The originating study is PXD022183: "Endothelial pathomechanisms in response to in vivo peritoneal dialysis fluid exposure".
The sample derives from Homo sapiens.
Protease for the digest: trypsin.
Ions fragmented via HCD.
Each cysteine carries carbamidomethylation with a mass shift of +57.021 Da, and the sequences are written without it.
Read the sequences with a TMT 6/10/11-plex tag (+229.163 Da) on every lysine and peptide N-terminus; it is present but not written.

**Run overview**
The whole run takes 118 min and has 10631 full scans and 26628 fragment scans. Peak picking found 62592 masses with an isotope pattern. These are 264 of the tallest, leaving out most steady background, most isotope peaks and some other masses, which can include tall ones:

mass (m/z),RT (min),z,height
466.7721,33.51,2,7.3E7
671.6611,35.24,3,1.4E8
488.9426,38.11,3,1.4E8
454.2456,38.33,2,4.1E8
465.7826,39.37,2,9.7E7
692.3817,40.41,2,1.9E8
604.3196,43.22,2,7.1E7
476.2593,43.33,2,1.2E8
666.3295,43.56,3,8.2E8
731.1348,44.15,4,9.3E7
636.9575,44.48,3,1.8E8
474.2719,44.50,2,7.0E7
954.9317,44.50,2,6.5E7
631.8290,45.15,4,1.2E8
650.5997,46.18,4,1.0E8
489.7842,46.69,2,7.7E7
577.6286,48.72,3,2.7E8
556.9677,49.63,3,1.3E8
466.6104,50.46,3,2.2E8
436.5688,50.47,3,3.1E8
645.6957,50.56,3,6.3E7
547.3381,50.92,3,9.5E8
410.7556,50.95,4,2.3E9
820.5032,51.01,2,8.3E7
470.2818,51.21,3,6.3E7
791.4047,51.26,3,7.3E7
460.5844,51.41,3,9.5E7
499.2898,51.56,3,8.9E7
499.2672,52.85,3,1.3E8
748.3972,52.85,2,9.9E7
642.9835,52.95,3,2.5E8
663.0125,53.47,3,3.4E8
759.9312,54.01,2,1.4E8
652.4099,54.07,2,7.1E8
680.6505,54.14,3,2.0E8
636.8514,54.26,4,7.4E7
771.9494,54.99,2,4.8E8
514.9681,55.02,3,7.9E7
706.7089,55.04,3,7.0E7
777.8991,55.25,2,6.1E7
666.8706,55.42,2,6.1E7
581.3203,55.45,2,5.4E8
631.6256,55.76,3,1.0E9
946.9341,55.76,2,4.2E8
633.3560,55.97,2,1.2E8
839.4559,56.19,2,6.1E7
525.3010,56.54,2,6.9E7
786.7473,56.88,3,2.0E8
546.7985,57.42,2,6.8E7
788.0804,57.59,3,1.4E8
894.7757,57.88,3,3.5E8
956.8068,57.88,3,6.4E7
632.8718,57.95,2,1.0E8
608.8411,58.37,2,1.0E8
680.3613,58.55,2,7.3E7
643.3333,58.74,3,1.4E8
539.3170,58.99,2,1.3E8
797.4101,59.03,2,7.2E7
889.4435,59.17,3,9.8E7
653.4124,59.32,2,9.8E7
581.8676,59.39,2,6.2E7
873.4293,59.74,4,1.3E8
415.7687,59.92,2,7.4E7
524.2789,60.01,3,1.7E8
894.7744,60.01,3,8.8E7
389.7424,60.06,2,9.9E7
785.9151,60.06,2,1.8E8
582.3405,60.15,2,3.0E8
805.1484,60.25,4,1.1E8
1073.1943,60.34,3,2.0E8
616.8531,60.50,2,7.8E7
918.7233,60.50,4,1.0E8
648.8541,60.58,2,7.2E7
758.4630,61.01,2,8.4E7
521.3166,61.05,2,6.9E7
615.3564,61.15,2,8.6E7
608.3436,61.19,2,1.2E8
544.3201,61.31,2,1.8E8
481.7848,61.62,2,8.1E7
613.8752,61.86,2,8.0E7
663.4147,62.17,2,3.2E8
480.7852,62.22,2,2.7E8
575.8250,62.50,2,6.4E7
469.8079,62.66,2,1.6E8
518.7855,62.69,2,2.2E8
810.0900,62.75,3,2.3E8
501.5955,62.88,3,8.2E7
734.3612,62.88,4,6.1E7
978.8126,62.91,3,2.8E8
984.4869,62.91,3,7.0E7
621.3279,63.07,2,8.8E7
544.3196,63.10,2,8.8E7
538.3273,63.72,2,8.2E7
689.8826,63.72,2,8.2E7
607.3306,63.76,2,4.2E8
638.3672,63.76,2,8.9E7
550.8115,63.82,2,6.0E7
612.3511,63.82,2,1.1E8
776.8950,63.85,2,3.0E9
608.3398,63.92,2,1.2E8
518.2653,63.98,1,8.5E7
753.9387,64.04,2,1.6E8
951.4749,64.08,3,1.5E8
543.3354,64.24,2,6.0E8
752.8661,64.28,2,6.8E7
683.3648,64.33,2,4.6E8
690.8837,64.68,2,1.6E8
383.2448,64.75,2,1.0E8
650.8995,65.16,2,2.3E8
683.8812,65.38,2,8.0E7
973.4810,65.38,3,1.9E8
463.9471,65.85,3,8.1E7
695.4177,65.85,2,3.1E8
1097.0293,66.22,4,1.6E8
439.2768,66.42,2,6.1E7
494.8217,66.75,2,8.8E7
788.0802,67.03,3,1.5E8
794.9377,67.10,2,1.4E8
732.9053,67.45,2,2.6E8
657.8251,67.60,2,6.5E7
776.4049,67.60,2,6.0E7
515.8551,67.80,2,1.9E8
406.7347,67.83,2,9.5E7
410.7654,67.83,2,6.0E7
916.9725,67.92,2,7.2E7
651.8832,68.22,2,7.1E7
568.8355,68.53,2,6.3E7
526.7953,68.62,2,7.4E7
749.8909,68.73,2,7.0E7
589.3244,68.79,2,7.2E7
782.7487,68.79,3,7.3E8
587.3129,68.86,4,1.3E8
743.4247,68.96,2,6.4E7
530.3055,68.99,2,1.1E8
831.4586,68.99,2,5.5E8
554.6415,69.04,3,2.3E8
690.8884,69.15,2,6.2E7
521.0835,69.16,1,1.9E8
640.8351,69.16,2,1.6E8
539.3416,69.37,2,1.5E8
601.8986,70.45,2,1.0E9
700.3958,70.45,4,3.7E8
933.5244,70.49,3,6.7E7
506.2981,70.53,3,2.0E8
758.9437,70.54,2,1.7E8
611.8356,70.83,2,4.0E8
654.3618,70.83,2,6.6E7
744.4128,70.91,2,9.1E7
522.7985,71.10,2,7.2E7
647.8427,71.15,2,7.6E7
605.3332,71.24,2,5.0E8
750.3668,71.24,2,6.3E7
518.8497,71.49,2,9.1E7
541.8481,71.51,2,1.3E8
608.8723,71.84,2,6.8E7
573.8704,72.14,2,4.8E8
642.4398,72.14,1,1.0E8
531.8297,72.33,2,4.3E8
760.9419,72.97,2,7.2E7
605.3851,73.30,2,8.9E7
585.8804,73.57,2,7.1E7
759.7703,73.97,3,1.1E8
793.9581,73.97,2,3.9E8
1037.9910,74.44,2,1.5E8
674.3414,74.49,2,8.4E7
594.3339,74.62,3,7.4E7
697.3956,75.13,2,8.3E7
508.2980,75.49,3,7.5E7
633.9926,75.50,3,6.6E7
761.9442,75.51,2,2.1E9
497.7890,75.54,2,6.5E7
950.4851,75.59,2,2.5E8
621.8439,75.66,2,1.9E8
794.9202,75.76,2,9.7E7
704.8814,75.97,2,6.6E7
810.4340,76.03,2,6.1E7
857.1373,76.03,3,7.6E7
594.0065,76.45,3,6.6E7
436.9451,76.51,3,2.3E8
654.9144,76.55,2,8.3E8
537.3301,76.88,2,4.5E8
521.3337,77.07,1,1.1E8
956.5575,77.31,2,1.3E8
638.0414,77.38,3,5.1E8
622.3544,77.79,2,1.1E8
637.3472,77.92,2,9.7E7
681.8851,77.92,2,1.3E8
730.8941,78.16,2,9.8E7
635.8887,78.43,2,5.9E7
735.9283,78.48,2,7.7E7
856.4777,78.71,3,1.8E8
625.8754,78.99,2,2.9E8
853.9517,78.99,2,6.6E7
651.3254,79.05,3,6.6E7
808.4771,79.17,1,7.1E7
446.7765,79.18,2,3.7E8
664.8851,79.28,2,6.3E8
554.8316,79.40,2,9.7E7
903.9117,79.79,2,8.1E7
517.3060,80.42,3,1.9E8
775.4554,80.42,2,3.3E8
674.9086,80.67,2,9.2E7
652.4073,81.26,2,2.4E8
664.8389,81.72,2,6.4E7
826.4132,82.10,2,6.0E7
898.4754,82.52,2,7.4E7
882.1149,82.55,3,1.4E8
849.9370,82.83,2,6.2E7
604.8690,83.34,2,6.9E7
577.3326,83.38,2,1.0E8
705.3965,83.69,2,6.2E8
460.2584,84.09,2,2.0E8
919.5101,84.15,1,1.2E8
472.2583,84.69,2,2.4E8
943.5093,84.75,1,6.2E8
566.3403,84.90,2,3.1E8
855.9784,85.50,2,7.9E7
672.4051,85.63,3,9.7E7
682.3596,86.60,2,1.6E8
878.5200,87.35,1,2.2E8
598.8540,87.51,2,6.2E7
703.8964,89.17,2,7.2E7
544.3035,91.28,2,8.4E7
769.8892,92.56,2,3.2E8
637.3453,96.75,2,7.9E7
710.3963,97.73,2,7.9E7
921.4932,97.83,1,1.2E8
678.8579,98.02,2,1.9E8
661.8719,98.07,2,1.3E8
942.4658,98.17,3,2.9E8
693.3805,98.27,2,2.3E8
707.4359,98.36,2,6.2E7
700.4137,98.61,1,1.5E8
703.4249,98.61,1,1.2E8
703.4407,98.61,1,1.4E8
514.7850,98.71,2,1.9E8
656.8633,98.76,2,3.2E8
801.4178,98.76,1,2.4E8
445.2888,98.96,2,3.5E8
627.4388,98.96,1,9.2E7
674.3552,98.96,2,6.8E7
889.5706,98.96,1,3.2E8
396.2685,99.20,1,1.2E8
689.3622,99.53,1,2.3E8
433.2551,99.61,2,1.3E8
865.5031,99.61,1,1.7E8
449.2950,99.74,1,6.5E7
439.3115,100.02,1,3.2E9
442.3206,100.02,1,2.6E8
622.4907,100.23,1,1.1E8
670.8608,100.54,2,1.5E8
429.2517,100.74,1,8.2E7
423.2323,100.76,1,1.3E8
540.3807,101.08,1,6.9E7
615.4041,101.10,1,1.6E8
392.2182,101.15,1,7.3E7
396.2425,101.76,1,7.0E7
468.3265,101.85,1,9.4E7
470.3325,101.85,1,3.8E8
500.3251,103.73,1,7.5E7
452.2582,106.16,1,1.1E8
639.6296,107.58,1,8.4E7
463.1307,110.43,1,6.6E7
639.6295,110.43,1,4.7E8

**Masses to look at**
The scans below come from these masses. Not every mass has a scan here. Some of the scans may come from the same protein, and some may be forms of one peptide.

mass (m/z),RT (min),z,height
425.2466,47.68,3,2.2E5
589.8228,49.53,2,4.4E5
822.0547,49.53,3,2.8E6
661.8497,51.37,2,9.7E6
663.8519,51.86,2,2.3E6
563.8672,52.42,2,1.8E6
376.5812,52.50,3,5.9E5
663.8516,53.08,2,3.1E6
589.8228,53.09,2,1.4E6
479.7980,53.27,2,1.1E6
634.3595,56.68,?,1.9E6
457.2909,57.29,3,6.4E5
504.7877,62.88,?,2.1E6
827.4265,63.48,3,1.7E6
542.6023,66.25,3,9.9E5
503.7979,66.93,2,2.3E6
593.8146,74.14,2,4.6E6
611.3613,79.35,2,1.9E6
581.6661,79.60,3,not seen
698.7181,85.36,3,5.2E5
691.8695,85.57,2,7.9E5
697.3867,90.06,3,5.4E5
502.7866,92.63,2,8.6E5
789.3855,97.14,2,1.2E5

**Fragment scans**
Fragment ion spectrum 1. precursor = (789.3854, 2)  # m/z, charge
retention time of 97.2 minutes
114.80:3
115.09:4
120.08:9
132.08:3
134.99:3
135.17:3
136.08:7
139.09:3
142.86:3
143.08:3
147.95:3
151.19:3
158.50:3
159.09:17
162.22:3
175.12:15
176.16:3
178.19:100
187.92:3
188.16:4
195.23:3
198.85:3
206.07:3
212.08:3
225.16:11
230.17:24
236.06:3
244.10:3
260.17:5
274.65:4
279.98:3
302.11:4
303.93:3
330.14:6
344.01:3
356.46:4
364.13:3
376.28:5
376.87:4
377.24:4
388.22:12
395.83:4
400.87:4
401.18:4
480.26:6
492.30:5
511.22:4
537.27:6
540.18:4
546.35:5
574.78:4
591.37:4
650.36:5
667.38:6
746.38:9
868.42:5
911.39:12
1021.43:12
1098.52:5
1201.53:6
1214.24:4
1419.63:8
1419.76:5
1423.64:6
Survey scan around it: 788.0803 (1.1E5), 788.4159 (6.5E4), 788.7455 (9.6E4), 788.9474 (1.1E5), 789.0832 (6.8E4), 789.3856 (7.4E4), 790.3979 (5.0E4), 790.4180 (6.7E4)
Peptide matches:
1. FCIW[Dioxidation]TESAFR (0.90)
Protein: Large ribosomal subunit protein uL4 (RPL4, P36578)
Peak annotations: 120.08 = immonium F, 159.09 = immonium W, 175.12 = y1, 230.17 = whole tag, 377.24 = b1, 480.26 = y4, 537.27 = b2, 650.36 = b3, 868.42 = b4, 911.39 = y7-NH3, 1098.52 = b6, 1201.53 = y9

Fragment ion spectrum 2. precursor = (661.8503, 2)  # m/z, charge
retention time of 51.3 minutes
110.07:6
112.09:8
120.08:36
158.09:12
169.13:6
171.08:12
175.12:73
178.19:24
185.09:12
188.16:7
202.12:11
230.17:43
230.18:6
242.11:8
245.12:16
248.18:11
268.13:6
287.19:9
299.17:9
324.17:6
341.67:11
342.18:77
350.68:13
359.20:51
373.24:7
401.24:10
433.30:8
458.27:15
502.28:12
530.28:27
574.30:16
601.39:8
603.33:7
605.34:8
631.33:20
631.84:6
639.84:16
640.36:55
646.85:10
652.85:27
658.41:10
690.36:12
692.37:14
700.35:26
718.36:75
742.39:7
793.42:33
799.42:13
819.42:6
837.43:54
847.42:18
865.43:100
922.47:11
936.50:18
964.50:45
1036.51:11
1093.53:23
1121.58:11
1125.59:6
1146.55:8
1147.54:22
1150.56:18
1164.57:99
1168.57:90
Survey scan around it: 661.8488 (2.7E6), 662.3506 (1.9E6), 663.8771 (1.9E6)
Peptide matches:
1. GNETSFVPSR (0.99)
Protein: Myosin-11 (MYH11, P35749)
Peak annotations: 112.09 = immonium R-NH3, 120.08 = immonium F, 158.09 = y1-NH3, 175.12 = y1, 185.09 = int. PS, 230.17 = whole tag, 245.12 = y2-NH3, 287.19 = b1, 342.18 = y3-NH3, 359.20 = y3, 373.24 = a2, 401.24 = b2, 458.27 = y4, 502.28 = a3, 530.28 = b3, 603.33 = a4, 605.34 = y5, 631.33 = b4, 652.85 = precursor-H2O++, 690.36 = a5, 692.37 = y6, 700.35 = b5-H2O, 718.36 = b5, 793.42 = y7, 837.43 = a6, 847.42 = b6-H2O, 865.43 = b6, 922.47 = y8, 936.50 = a7, 964.50 = b7, 1036.51 = y9

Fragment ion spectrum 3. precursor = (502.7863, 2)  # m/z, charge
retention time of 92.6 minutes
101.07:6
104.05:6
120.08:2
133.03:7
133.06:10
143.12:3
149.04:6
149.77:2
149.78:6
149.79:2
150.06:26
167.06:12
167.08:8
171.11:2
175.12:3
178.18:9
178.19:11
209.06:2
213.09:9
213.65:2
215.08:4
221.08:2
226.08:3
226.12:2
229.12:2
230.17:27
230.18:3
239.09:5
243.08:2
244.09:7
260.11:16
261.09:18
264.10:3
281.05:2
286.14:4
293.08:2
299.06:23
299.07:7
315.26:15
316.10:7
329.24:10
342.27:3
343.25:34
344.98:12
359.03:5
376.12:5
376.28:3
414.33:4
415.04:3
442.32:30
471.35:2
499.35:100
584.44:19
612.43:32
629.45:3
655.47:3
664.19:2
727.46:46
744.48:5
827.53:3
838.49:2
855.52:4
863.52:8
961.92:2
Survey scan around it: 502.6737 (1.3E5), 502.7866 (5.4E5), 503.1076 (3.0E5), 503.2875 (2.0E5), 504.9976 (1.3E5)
Peptide matches:
1. IVGLDQM (0.99)
Protein: Myosin-11 (MYH11, P35749)
Peak annotations: 101.07 = immonium Q, 104.05 = immonium M, 143.12 = int. GL-CO, 150.06 = y1, 171.11 = int. GL, 229.12 = int. LD, 230.17 = whole tag, 244.09 = int. DQ, 260.11 = y2-H2O, 261.09 = y2-NH3, 286.14 = int. GLD, 315.26 = a1, 343.25 = b1, 376.12 = y3-NH3, 414.33 = a2, 442.32 = b2, 471.35 = a3, 499.35 = b3, 584.44 = a4, 612.43 = b4, 727.46 = b5, 827.53 = a6, 838.49 = b6-NH3, 855.52 = b6

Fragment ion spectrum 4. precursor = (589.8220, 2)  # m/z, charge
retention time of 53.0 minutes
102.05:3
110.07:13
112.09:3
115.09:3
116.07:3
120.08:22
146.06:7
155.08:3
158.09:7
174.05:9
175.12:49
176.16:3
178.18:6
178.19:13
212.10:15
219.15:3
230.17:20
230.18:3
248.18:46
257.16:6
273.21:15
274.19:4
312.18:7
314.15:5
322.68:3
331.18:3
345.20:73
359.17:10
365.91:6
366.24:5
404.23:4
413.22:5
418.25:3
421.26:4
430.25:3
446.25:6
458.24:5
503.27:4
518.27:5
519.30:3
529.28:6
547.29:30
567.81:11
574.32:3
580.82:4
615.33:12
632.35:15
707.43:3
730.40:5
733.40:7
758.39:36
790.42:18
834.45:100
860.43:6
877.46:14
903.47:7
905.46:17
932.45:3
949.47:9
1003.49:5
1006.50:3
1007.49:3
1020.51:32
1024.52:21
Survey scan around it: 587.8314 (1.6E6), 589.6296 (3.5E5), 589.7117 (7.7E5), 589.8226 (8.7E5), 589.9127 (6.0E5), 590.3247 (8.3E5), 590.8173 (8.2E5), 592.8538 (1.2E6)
Peptide matches:
1. N[Deamidated]TTPNFVR (0.99)
Protein: Myosin-11 (MYH11, P35749)
Peak annotations: 112.09 = immonium R-NH3, 120.08 = immonium F, 158.09 = y1-NH3, 175.12 = y1, 212.10 = int. PN, 230.17 = whole tag, 257.16 = y2-NH3, 274.19 = y2, 345.20 = b1, 359.17 = int. PNF, 404.23 = y3-NH3, 418.25 = a2, 421.26 = y3, 446.25 = b2, 458.24 = int. PNFV, 518.27 = y4-NH3, 519.30 = a3, 529.28 = b3-H2O, 547.29 = b3, 580.82 = precursor-H2O++, 615.33 = y5-NH3, 632.35 = y5, 730.40 = a5, 733.40 = y6, 758.39 = b5, 834.45 = y7, 877.46 = a6, 905.46 = b6

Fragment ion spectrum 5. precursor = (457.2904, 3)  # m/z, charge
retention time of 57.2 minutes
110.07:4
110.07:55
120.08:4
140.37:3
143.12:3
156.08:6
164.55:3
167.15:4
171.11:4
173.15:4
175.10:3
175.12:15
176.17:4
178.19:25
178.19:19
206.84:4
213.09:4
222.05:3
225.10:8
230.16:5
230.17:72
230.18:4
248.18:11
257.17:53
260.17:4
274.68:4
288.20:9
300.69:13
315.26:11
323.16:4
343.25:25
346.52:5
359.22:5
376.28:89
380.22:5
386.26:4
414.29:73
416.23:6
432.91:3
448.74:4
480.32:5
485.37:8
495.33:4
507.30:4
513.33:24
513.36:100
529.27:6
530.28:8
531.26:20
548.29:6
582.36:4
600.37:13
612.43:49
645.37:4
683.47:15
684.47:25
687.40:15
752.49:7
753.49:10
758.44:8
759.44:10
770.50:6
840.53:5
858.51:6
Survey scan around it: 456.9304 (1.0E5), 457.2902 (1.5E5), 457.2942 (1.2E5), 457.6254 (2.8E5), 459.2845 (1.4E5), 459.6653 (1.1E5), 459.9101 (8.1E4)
Peptide matches:
1. LAVVASSHK (0.99)
Protein: Myosin-11 (MYH11, P35749)
Peak annotations: 110.07 = immonium H, 143.12 = int. AV-CO, 171.11 = int. AV, 225.10 = int. SH, 230.17 = whole tag, 257.17 = y2++, 300.69 = y3++, 315.26 = a1, 343.25 = b1, 376.28 = y1, 414.29 = b2, 485.37 = a3, 495.33 = y2-H2O, 513.33 = y2, 513.36 = b3, 582.36 = y3-H2O, 600.37 = y3, 612.43 = b4, 683.47 = b5, 687.40 = y4, 752.49 = b6-H2O, 758.44 = y5, 770.50 = b6

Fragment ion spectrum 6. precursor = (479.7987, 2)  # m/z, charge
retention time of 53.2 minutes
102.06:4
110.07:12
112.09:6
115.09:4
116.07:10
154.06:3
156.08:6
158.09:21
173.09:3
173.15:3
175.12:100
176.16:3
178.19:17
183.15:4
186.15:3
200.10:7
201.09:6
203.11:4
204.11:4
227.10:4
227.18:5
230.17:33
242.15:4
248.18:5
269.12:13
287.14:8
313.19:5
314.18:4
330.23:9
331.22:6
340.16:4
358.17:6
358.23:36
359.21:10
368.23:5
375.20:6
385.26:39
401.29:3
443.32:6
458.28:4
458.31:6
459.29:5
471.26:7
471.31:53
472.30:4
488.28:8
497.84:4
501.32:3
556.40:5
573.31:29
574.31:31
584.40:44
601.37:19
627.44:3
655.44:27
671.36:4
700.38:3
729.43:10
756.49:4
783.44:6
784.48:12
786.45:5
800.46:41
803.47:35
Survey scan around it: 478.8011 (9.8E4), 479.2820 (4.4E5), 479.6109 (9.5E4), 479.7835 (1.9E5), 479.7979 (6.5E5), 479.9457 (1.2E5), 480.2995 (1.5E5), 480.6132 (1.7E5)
Peptide matches:
1. GALLAER (0.50)
2. GALLEAR (0.25)
Peak annotations (top candidate): 102.06 = immonium E, 112.09 = immonium R-NH3, 158.09 = y1-NH3, 173.09 = int. AE-CO, 175.12 = y1, 201.09 = int. AE, 227.18 = int. LL, 230.17 = whole tag, 287.14 = y2-NH3, 330.23 = a2, 358.17 = y3-NH3, 358.23 = b2, 375.20 = y3, 443.32 = a3, 471.26 = y4-NH3, 471.31 = b3, 488.28 = y4, 556.40 = a4, 584.40 = b4, 601.37 = y5, 627.44 = a5, 655.44 = b5, 756.49 = a6, 784.48 = b6

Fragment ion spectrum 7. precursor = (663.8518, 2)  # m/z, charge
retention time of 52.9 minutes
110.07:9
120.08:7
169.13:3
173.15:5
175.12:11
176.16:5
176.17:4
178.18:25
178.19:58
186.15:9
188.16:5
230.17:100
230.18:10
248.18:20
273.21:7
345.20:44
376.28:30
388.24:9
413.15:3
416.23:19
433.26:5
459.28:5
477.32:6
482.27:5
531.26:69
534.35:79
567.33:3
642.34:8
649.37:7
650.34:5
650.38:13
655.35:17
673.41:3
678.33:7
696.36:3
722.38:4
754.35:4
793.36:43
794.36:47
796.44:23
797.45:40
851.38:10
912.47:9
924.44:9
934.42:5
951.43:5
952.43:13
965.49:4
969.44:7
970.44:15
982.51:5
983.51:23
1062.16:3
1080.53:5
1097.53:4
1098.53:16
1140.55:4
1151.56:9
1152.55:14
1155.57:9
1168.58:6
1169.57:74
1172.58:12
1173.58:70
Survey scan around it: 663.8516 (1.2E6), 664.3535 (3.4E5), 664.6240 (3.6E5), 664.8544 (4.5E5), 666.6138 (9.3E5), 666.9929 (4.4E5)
Peptide matches:
1. DADFN[Deamidated]GTK (0.99)
Protein: Myosin-11 (MYH11, P35749)
Peak annotations: 120.08 = immonium F, 230.17 = whole tag, 345.20 = b1, 376.28 = y1, 388.24 = a2, 416.23 = b2, 477.32 = y2, 531.26 = b3, 534.35 = y3, 649.37 = y4, 650.34 = a4, 678.33 = b4, 793.36 = b5, 796.44 = y5, 951.43 = b7, 982.51 = y7

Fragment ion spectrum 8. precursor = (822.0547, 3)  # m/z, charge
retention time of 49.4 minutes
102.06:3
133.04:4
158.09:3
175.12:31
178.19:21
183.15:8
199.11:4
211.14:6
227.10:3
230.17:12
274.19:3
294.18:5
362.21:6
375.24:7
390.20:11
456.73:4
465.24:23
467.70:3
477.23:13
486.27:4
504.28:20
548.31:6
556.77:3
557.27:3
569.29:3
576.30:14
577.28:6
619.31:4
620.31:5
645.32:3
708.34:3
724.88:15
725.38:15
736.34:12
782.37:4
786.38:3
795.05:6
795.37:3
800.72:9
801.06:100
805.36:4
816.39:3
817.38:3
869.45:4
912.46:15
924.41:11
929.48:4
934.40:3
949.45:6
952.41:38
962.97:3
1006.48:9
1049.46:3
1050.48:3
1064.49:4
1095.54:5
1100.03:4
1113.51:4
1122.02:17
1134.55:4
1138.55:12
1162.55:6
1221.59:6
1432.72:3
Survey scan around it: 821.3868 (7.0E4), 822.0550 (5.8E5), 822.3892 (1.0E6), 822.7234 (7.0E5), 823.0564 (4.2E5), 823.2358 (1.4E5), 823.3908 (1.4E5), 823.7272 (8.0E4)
Peptide matches:
1. CSVCSEPIM[Oxidation]PEPGRDETVR (0.99)
Protein: Zyxin (ZYX, Q15942)
Peak annotations: 102.06 = immonium E, 133.04 = immonium C(cam), 158.09 = y1-NH3, 175.12 = y1, 183.15 = int. PI-CO, 199.11 = int. EP-CO, 211.14 = int. PI, 227.10 = int. EP, 230.17 = whole tag, 274.19 = y2, 362.21 = a1, 375.24 = y3, 390.20 = b1, 456.73 = y8-NH3++, 465.24 = y8++, 477.23 = b2, 486.27 = y4-H2O, 504.28 = y4, 548.31 = a3, 569.29 = y10-H2O++, 576.30 = b3, 619.31 = y5, 708.34 = a4, 736.34 = b4, 800.72 = precursor-CH4SO+++, 805.36 = b5-H2O, 912.46 = y8-NH3, 924.41 = a6, 929.48 = y8, 934.40 = b6-H2O, 952.41 = b6, 1049.46 = b7, 1134.55 = a8, 1138.55 = y10-NH3, 1162.55 = b8

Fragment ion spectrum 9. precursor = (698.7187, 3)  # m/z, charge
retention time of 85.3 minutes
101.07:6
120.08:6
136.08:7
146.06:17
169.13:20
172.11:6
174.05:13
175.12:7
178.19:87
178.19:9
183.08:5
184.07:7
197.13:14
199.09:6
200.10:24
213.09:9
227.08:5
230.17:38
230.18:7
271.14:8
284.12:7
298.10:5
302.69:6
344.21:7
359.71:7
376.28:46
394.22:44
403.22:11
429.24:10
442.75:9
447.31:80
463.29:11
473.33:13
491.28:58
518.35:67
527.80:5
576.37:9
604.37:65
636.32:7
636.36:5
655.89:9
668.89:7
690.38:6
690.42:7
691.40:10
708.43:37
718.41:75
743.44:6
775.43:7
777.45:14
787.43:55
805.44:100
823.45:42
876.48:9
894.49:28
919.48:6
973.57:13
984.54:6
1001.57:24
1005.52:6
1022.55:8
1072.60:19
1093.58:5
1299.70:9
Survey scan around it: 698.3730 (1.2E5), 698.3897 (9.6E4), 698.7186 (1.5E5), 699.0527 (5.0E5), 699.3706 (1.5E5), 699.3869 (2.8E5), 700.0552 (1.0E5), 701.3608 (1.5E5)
Peptide matches:
1. NFINSPVAQADW[Trp->Kynurenin]AAK (0.90)
Protein: Myosin-11 (MYH11, P35749)
Peak annotations: 101.07 = immonium Q, 120.08 = immonium F, 169.13 = int. PV-CO, 172.11 = int. AQ-CO, 197.13 = int. PV, 200.10 = int. AQ, 230.17 = whole tag, 271.14 = int. AQA, 344.21 = b1, 376.28 = y1, 403.22 = y5-H2O++, 447.31 = y2, 463.29 = a2, 491.28 = b2, 518.35 = y3, 576.37 = a3, 604.37 = b3, 636.36 = y10-H2O++, 690.42 = y4-H2O, 691.40 = y4-NH3, 708.43 = y4, 718.41 = b4, 777.45 = a5, 787.43 = b5-H2O, 805.44 = b5, 823.45 = y5, 876.48 = y6-H2O, 894.49 = y6, 973.57 = a7, 984.54 = b7-NH3, 1001.57 = b7, 1005.52 = y7-NH3, 1022.55 = y7, 1072.60 = b8, 1093.58 = y8

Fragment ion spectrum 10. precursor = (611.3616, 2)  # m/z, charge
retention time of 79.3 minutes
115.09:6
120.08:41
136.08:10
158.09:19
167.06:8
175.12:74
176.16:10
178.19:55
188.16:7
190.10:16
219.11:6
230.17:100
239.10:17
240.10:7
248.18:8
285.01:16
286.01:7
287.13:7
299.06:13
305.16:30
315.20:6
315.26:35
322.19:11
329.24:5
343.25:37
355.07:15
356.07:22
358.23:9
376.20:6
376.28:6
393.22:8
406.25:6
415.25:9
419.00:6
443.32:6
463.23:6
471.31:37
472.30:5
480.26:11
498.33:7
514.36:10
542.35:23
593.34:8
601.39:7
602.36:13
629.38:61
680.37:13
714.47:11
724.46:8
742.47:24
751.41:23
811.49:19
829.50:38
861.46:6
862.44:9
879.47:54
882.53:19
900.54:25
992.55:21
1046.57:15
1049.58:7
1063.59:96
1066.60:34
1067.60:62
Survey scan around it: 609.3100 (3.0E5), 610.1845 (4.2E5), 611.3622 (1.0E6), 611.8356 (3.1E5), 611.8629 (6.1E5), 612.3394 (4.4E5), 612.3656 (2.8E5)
Peptide matches:
1. LQASISAFR (0.99)
Protein: Inverted formin-2 (INF2, Q27J81)
Peak annotations: 120.08 = immonium F, 158.09 = y1-NH3, 175.12 = y1, 219.11 = int. AF, 230.17 = whole tag, 287.13 = int. QAS, 305.16 = y2-NH3, 315.26 = a1, 322.19 = y2, 343.25 = b1, 376.20 = y3-NH3, 393.22 = y3, 443.32 = a2, 463.23 = y4-NH3, 471.31 = b2, 480.26 = y4, 514.36 = a3, 542.35 = b3, 593.34 = y5, 601.39 = a4, 602.36 = precursor-H2O++, 629.38 = b4, 680.37 = y6, 714.47 = a5, 724.46 = b5-H2O, 742.47 = b5, 751.41 = y7, 811.49 = b6-H2O, 829.50 = b6, 861.46 = y8-H2O, 862.44 = y8-NH3, 879.47 = y8, 882.53 = b7-H2O, 900.54 = b7

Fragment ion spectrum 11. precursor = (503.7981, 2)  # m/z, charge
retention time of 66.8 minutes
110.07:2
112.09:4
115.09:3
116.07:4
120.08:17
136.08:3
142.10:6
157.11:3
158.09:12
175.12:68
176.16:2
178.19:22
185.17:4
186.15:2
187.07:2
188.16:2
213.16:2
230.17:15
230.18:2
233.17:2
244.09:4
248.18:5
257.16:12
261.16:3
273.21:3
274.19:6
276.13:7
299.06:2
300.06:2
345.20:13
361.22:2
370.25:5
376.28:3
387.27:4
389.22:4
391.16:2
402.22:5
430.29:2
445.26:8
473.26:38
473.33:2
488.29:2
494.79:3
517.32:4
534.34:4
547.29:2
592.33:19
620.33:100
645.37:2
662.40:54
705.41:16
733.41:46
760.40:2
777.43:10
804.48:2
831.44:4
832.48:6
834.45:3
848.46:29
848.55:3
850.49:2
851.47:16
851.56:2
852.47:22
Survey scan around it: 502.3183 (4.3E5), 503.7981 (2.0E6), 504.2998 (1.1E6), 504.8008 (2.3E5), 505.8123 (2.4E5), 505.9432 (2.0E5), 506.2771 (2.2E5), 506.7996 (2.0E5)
Peptide matches:
1. DGAFLVR (0.99)
Protein: 1-phosphatidylinositol 4,5-bisphosphate phosphodiesterase gamma-1 (PLCG1, P19174)
Peak annotations: 112.09 = immonium R-NH3, 120.08 = immonium F, 157.11 = y1-H2O, 158.09 = y1-NH3, 175.12 = y1, 185.17 = int. LV-CO, 213.16 = int. LV, 230.17 = whole tag, 233.17 = int. FL-CO, 257.16 = y2-NH3, 261.16 = int. FL, 274.19 = y2, 276.13 = int. GAF, 345.20 = b1, 370.25 = y3-NH3, 387.27 = y3, 389.22 = int. GAFL, 402.22 = b2, 445.26 = a3, 473.26 = b3, 494.79 = precursor-H2O++, 517.32 = y4-NH3, 534.34 = y4, 592.33 = a4, 620.33 = b4, 645.37 = y6-NH3, 662.40 = y6, 705.41 = a5, 733.41 = b5, 804.48 = a6, 832.48 = b6

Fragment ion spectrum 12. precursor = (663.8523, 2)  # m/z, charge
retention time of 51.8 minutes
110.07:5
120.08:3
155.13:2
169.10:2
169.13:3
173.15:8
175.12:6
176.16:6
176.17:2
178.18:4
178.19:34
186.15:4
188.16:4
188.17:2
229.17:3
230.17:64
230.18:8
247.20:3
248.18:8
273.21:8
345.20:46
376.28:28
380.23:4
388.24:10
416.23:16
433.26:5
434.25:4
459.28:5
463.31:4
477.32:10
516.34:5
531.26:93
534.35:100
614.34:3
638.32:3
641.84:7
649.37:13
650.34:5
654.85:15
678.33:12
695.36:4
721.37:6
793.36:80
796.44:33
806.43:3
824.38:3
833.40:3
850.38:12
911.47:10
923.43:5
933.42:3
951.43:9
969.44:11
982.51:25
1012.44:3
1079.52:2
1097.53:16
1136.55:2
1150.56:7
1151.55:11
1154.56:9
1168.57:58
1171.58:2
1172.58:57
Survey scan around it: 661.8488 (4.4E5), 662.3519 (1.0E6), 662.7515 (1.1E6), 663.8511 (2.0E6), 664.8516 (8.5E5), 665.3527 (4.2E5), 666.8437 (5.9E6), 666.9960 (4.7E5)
The same precursor as scan 7. Shared peaks include scan 7's b5, b7, y1, y2, y3, y4, y5 and y7.
Peptide matches:
1. DADFN[Deamidated]GTK (0.99)
Protein: Myosin-11 (MYH11, P35749)
Peak annotations: 120.08 = immonium F, 230.17 = whole tag, 345.20 = b1, 376.28 = y1, 388.24 = a2, 416.23 = b2, 477.32 = y2, 516.34 = y3-H2O, 531.26 = b3, 534.35 = y3, 649.37 = y4, 650.34 = a4, 654.85 = precursor-H2O++, 678.33 = b4, 793.36 = b5, 796.44 = y5, 850.38 = b6, 911.47 = y6, 923.43 = a7, 933.42 = b7-H2O, 951.43 = b7, 982.51 = y7

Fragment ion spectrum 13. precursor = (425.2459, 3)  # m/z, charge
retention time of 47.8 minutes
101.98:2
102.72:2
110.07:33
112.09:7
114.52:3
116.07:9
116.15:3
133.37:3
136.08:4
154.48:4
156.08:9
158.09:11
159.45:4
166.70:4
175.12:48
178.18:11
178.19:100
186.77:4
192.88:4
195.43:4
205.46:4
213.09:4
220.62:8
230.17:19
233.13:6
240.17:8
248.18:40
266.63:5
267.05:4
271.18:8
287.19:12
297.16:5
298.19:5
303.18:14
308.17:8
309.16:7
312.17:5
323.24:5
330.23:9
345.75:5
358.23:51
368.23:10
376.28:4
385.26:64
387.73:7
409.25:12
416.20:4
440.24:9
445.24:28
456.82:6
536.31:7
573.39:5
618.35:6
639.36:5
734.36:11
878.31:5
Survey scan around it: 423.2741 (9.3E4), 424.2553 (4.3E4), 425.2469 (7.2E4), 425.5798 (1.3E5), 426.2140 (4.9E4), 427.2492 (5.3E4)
Peptide matches:
1. GAPYRDPLR (0.85)
Protein: Carbohydrate sulfotransferase 12 (CHST12, Q9NRB3)
Peak annotations: 112.09 = immonium R-NH3, 136.08 = immonium Y, 158.09 = y1-NH3, 175.12 = y1, 230.17 = whole tag, 271.18 = y2-NH3, 287.19 = b1, 330.23 = a2, 358.23 = b2, 368.23 = y3-NH3, 385.26 = y3, 387.73 = b5++, 445.24 = b6++, 618.35 = b4, 639.36 = y5-NH3

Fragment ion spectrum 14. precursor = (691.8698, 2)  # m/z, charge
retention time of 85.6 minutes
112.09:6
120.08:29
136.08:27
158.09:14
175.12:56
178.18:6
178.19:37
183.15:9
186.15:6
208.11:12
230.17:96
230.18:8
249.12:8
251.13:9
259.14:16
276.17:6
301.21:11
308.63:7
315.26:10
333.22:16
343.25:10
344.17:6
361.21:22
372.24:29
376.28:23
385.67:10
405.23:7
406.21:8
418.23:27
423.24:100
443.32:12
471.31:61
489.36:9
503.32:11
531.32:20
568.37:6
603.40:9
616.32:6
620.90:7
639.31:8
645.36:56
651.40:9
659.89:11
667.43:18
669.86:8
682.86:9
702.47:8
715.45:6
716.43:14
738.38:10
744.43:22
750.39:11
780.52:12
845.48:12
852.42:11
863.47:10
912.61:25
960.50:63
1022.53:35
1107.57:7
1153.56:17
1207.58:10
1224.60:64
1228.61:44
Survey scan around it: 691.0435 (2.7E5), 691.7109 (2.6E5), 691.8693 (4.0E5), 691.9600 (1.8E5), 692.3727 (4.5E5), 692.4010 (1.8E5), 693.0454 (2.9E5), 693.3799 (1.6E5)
Peptide matches:
1. MGINVTDFTR (0.99)
Protein: Myosin-11 (MYH11, P35749)
Peak annotations: 112.09 = immonium R-NH3, 120.08 = immonium F, 158.09 = y1-NH3, 175.12 = y1, 230.17 = whole tag, 249.12 = int. FT, 259.14 = y2-NH3, 276.17 = y2, 333.22 = a1, 361.21 = b1, 405.23 = y3-H2O, 406.21 = y3-NH3, 418.23 = b2, 423.24 = y3, 503.32 = a3, 531.32 = b3, 639.31 = y5, 645.36 = b4, 682.86 = precursor-H2O++, 716.43 = a5, 738.38 = y6, 744.43 = b5, 845.48 = b6, 852.42 = y7, 960.50 = b7, 1022.53 = y9, 1107.57 = b8

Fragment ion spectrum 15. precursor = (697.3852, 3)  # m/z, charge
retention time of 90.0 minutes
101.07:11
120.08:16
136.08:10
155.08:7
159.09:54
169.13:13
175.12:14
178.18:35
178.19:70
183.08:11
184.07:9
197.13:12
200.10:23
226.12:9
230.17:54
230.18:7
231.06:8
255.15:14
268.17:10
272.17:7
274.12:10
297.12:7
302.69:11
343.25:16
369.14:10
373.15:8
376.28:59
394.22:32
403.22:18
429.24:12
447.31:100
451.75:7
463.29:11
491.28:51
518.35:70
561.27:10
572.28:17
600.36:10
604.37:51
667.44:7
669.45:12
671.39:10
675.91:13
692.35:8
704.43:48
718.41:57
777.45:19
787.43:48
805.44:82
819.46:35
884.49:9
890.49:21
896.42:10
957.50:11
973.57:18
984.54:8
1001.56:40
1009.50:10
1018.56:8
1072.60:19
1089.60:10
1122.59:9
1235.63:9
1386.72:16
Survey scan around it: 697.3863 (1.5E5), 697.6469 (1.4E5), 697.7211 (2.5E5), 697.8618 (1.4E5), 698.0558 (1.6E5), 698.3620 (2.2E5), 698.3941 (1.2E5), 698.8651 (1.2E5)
Relative to scan 9, the neutral mass is about 4.00 Da lighter. Recurring here: scan 9's b3, b4, b5, b7, b8, y1, y2 and y3. Shifted by that mass: scan 9's y4 to 704.43, y5 to 819.46, y6 to 890.49, y7 to 1018.56, y8 to 1089.60.
Peptide matches:
1. NFINSPVAQADWAAK (0.99)
Protein: Myosin-11 (MYH11, P35749)
Peak annotations: 101.07 = immonium Q, 120.08 = immonium F, 159.09 = immonium W, 169.13 = int. PV-CO, 197.13 = int. PV, 200.10 = int. AQ, 230.17 = whole tag, 268.17 = int. PVA, 373.15 = int. ADW, 376.28 = y1, 447.31 = y2, 463.29 = a2, 491.28 = b2, 518.35 = y3, 604.37 = b3, 704.43 = y4, 718.41 = b4, 777.45 = a5, 787.43 = b5-H2O, 805.44 = b5, 819.46 = y5, 884.49 = b6-H2O, 890.49 = y6, 973.57 = a7, 984.54 = b7-NH3, 1001.56 = b7, 1018.56 = y7, 1072.60 = b8, 1089.60 = y8, 1386.72 = b11

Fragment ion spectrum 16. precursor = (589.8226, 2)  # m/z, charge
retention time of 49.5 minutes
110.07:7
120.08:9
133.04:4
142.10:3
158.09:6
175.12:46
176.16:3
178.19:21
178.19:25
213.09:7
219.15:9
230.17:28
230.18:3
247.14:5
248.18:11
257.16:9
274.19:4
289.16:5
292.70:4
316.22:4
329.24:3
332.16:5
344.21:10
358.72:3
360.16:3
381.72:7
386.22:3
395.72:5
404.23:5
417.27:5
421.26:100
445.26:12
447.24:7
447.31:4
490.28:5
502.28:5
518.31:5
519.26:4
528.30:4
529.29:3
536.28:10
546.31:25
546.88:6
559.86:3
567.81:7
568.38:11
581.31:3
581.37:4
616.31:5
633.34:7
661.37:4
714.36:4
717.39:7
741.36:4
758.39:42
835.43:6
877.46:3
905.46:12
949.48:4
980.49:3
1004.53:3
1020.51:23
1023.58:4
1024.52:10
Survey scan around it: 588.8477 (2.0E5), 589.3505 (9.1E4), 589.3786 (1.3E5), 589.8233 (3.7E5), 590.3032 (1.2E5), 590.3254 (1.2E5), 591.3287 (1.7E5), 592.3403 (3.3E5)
The same precursor as scan 4, but 4 min earlier. A modification may sit on another residue here, which would move the fragments between the two sites. Shared peaks include that scan's b5, b6, y1, y2 and y3.
Peptide matches:
1. NTTPN[Deamidated]FVR (0.99)
Protein: Myosin-11 (MYH11, P35749)
Peak annotations: 120.08 = immonium F, 158.09 = y1-NH3, 175.12 = y1, 213.09 = int. PN[Deamidated], 219.15 = int. FV-CO, 230.17 = whole tag, 247.14 = int. FV, 257.16 = y2-NH3, 274.19 = y2, 316.22 = a1, 344.21 = b1, 360.16 = int. PN[Deamidated]F, 404.23 = y3-NH3, 417.27 = a2, 421.26 = y3, 445.26 = b2, 518.31 = a3, 519.26 = y4-NH3, 528.30 = b3-H2O, 529.29 = b3-NH3, 536.28 = y4, 546.31 = b3, 581.31 = precursor-NH3++, 616.31 = y5-NH3, 633.34 = y5, 741.36 = b5-NH3, 758.39 = b5, 835.43 = y7, 877.46 = a6, 905.46 = b6, 1004.53 = b7

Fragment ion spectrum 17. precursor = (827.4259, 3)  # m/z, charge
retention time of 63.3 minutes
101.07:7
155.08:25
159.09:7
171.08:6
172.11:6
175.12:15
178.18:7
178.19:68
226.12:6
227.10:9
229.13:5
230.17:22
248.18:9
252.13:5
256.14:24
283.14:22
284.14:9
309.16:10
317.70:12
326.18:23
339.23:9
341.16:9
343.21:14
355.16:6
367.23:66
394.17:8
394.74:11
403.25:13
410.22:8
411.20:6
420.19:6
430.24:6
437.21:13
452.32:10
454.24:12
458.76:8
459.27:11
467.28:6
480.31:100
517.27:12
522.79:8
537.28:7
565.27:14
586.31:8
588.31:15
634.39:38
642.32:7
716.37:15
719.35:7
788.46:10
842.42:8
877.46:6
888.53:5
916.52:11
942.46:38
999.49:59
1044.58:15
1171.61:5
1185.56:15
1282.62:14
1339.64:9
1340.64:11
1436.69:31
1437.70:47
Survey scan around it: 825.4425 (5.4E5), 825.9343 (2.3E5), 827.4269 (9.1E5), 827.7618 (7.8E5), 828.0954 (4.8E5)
Peptide matches:
1. HLPGPGQQPGPWGPEQASSPAR (0.99)
Protein: Tensin-2 (TNS2, Q63HR2)
Peak annotations: 101.07 = immonium Q, 155.08 = int. PG, 159.09 = immonium W, 172.11 = y3++, 175.12 = y1, 226.12 = int. QP, 227.10 = int. PE, 229.13 = y2-NH3, 230.17 = whole tag, 252.13 = int. PGP, 256.14 = int. PW-CO, 283.14 = int. PGQ, 284.14 = int. PW, 309.16 = int. PGPG, 317.70 = b4++, 326.18 = y3-NH3, 339.23 = a1, 341.16 = int. GPW, 343.21 = y3, 355.16 = int. PEQ, 367.23 = b1, 394.74 = b6++, 411.20 = int. PGQQ, 430.24 = y4, 437.21 = int. PGPGQ, 452.32 = a2, 458.76 = b7++, 480.31 = b2, 517.27 = y5, 522.79 = b8++, 565.27 = int. PGPGQQ, 588.31 = y6, 634.39 = b4, 716.37 = y7, 788.46 = b6, 888.53 = a7, 916.52 = b7, 942.46 = y9, 999.49 = y10, 1044.58 = b8, 1185.56 = y11, 1282.62 = y12, 1339.64 = y13, 1340.64 = y13 13C, 1436.69 = y14, 1437.70 = y14 13C

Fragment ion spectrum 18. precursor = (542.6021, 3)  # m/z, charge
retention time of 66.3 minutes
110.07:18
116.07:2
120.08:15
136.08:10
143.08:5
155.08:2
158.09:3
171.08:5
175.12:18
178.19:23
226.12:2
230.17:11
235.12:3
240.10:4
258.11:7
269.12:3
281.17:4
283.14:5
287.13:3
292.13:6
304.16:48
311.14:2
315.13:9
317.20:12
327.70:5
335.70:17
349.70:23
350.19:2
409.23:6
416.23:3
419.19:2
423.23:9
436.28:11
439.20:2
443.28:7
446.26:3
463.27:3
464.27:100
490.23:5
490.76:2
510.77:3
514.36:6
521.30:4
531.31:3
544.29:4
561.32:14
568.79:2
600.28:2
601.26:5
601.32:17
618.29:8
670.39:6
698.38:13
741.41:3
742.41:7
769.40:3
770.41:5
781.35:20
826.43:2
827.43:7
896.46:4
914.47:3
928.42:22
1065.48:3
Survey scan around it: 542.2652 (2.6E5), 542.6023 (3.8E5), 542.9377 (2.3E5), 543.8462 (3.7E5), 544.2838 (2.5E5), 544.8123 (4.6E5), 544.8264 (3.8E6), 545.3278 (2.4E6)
Peptide matches:
1. SFPHFYQADER (0.99)
Protein: Lysosome membrane protein 2 (SCARB2, Q14108)
Peak annotations: 110.07 = immonium H, 120.08 = immonium F, 136.08 = immonium Y, 158.09 = y1-NH3, 175.12 = y1, 230.17 = whole tag, 235.12 = int. PH, 283.14 = int. FY-CO, 287.13 = y2-NH3, 292.13 = int. YQ, 304.16 = y2, 311.14 = int. FY, 315.13 = int. QAD, 317.20 = b1, 349.70 = b4++, 419.19 = y3, 423.23 = b5++, 436.28 = a2, 439.20 = int. FYQ, 446.26 = b2-H2O, 464.27 = b2, 490.23 = y4, 561.32 = b3, 568.79 = b7++, 600.28 = y5-H2O, 601.26 = y5-NH3, 618.29 = y5, 670.39 = a4, 698.38 = b4, 781.35 = y6, 928.42 = y7, 1065.48 = y8

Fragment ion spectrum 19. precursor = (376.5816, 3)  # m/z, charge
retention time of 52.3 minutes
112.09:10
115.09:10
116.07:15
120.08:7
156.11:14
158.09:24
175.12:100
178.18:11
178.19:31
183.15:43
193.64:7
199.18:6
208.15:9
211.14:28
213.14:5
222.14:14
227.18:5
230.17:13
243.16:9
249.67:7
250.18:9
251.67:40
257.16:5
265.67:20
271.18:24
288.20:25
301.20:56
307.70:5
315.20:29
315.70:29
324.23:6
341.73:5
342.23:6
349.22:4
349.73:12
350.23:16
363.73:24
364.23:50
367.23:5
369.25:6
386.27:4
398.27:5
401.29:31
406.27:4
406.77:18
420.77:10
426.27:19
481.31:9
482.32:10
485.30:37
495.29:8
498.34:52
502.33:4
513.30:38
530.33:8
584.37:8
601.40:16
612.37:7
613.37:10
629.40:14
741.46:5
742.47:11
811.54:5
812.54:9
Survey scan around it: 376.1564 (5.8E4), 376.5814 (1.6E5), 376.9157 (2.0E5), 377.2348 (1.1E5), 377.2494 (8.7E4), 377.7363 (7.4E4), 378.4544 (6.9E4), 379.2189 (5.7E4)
Peptide matches:
1. RGSVPILR via the M+1 peak (0.99)
Protein: Protein 4.2 (EPB42, P16452)
Peak annotations: 112.09 = immonium R-NH3, 158.09 = y1-NH3, 175.12 = y1, 183.15 = int. PI-CO, 193.64 = b1++, 199.18 = int. IL-CO, 211.14 = int. PI, 227.18 = int. IL, 230.17 = whole tag, 249.67 = y4++, 250.18 = y4++ 13C, 265.67 = b3++, 271.18 = y2-NH3, 288.20 = y2, 315.20 = b4++, 315.70 = b4++ 13C, 324.23 = int. PIL, 363.73 = b5++, 364.23 = b5++ 13C, 386.27 = b1, 401.29 = y3, 426.27 = b2-NH3, 481.31 = y4-NH3, 498.34 = y4, 502.33 = a3, 513.30 = b3-NH3, 530.33 = b3, 601.40 = a4, 612.37 = b4-NH3, 613.37 = b4-NH3 13C, 629.40 = b4, 741.46 = y7, 742.47 = y7 13C

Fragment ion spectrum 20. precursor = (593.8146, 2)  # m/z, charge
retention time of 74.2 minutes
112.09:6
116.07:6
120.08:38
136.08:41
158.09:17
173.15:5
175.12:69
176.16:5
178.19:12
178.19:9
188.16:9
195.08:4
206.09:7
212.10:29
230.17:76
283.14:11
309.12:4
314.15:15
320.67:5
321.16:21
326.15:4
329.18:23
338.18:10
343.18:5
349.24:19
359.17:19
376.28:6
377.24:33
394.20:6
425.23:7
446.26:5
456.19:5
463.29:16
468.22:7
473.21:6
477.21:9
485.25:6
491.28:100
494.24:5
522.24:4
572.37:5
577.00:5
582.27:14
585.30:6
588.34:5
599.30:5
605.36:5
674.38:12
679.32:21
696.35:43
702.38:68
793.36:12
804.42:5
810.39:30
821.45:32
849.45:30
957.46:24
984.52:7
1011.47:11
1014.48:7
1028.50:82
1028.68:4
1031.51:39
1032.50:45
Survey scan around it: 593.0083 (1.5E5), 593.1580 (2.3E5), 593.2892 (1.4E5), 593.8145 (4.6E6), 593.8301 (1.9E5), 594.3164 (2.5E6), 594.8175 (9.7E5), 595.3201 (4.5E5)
Peptide matches:
1. FNPNFYR (0.99)
Protein: Ubiquitin-conjugating enzyme E2 Z (UBE2Z, Q9H832)
Peak annotations: 112.09 = immonium R-NH3, 120.08 = immonium F, 136.08 = immonium Y, 158.09 = y1-NH3, 175.12 = y1, 212.10 = int. NP, 230.17 = whole tag, 321.16 = y2-NH3, 326.15 = int. NPN, 338.18 = y2, 349.24 = a1, 359.17 = int. PNF, 377.24 = b1, 463.29 = a2, 468.22 = y3-NH3, 473.21 = int. NPNF, 485.25 = y3, 491.28 = b2, 522.24 = int. PNFY, 582.27 = y4-NH3, 585.30 = precursor-NH3++, 588.34 = b3, 599.30 = y4, 674.38 = a4, 679.32 = y5-NH3, 696.35 = y5, 702.38 = b4, 793.36 = y6-NH3, 810.39 = y6, 821.45 = a5, 849.45 = b5

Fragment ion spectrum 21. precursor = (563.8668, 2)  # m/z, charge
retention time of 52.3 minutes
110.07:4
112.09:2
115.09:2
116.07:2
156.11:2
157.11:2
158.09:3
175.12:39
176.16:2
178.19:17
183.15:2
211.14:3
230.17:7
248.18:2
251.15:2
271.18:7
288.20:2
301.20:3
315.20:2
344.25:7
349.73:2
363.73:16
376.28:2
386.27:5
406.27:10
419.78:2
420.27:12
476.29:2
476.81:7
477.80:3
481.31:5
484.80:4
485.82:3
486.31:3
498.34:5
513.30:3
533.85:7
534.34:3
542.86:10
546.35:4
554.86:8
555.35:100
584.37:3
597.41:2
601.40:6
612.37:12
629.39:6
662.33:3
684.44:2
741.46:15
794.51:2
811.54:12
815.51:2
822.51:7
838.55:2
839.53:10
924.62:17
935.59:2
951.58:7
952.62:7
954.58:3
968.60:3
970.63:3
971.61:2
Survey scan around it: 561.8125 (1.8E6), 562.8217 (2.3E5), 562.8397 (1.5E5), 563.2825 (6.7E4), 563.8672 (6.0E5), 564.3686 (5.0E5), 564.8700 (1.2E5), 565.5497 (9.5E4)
Peptide matches:
1. RGSVPILR (0.99)
Protein: Protein 4.2 (EPB42, P16452)
Peak annotations: 112.09 = immonium R-NH3, 157.11 = y1-H2O, 158.09 = y1-NH3, 175.12 = y1, 183.15 = int. PI-CO, 211.14 = int. PI, 230.17 = whole tag, 271.18 = y2-NH3, 288.20 = y2, 315.20 = b4++, 363.73 = b5++, 386.27 = b1, 420.27 = b6++, 476.81 = b7++, 481.31 = y4-NH3, 498.34 = y4, 513.30 = b3-NH3, 554.86 = precursor-H2O++, 555.35 = precursor-NH3++, 597.41 = y5, 601.40 = a4, 612.37 = b4-NH3, 629.39 = b4, 684.44 = y6, 741.46 = y7, 811.54 = a6, 822.51 = b6-NH3, 839.53 = b6, 924.62 = a7, 935.59 = b7-NH3, 952.62 = b7

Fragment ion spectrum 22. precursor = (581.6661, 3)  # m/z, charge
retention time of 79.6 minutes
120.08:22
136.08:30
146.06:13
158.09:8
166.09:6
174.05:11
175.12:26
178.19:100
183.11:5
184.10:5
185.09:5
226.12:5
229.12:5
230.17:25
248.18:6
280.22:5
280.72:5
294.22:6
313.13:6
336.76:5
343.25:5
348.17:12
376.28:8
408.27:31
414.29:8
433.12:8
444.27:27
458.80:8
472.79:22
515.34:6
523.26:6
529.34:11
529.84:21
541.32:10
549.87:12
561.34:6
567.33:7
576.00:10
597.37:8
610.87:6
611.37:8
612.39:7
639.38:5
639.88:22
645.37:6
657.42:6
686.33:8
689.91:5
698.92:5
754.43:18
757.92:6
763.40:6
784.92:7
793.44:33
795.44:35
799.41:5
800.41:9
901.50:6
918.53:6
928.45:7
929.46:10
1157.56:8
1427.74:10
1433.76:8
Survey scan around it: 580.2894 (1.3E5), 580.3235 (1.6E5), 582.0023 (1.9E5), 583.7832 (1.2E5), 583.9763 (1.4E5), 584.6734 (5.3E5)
Peptide matches:
1. KLDELYGTW[Trp->Kynurenin]R (0.90)
Protein: Large ribosomal subunit protein uL4 (RPL4, P36578)
Peak annotations: 136.08 = immonium Y, 158.09 = y1-NH3, 175.12 = y1, 230.17 = whole tag, 294.22 = b1++, 348.17 = y2-NH3, 408.27 = b3++, 472.79 = b4++, 523.26 = y4, 529.34 = b5++, 610.87 = b6++, 611.37 = b6++ 13C, 639.38 = b7++, 686.33 = y5, 799.41 = y6, 928.45 = y7

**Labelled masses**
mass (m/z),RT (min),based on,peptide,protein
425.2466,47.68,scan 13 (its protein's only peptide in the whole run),GAPYRDPLR,CHST12 (rests on one peptide)
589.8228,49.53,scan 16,NTTPN[Deamidated]FVR,MYH11
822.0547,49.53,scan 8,CSVCSEPIM[Oxidation]PEPGRDETVR,ZYX
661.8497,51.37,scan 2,GNETSFVPSR,MYH11
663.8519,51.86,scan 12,DADFN[Deamidated]GTK,MYH11
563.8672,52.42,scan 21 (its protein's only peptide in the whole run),RGSVPILR,EPB42 (rests on one peptide)
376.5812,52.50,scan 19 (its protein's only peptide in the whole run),RGSVPILR via the M+1 peak,EPB42 (rests on one peptide)
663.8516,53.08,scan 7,DADFN[Deamidated]GTK,MYH11
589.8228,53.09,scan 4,N[Deamidated]TTPNFVR,MYH11
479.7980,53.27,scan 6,GALLAER (uncertain),-
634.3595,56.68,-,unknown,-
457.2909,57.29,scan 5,LAVVASSHK,MYH11
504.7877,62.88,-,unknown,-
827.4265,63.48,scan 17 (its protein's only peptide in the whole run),HLPGPGQQPGPWGPEQASSPAR,TNS2 (rests on one peptide)
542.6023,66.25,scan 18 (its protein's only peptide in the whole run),SFPHFYQADER,SCARB2 (rests on one peptide)
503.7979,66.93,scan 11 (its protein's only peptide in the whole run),DGAFLVR,PLCG1 (rests on one peptide)
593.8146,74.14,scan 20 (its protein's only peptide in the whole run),FNPNFYR,UBE2Z (rests on one peptide)
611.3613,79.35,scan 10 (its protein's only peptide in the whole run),LQASISAFR,INF2 (rests on one peptide)
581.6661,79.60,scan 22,KLDELYGTW[Trp->Kynurenin]R,RPL4
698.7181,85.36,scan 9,NFINSPVAQADW[Trp->Kynurenin]AAK,MYH11
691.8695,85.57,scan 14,MGINVTDFTR,MYH11
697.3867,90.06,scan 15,NFINSPVAQADWAAK,MYH11
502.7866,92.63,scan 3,IVGLDQM,MYH11
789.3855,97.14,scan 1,FCIW[Dioxidation]TESAFR,RPL4

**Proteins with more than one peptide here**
- Scans 1 and 22: 2 peptides of Large ribosomal subunit protein uL4 (RPL4, P36578). These scans cover residues 249-268 of its 427 residues.
- Scans 2, 3, 4, 5, 7, 9, 12, 14, 15 and 16: 7 peptides of Myosin-11 (MYH11, P35749). These scans cover residues 19-33, 195-203, 385-394, 625-631, 670-677, 1931-1940 and 1962-1969 of its 1972 residues.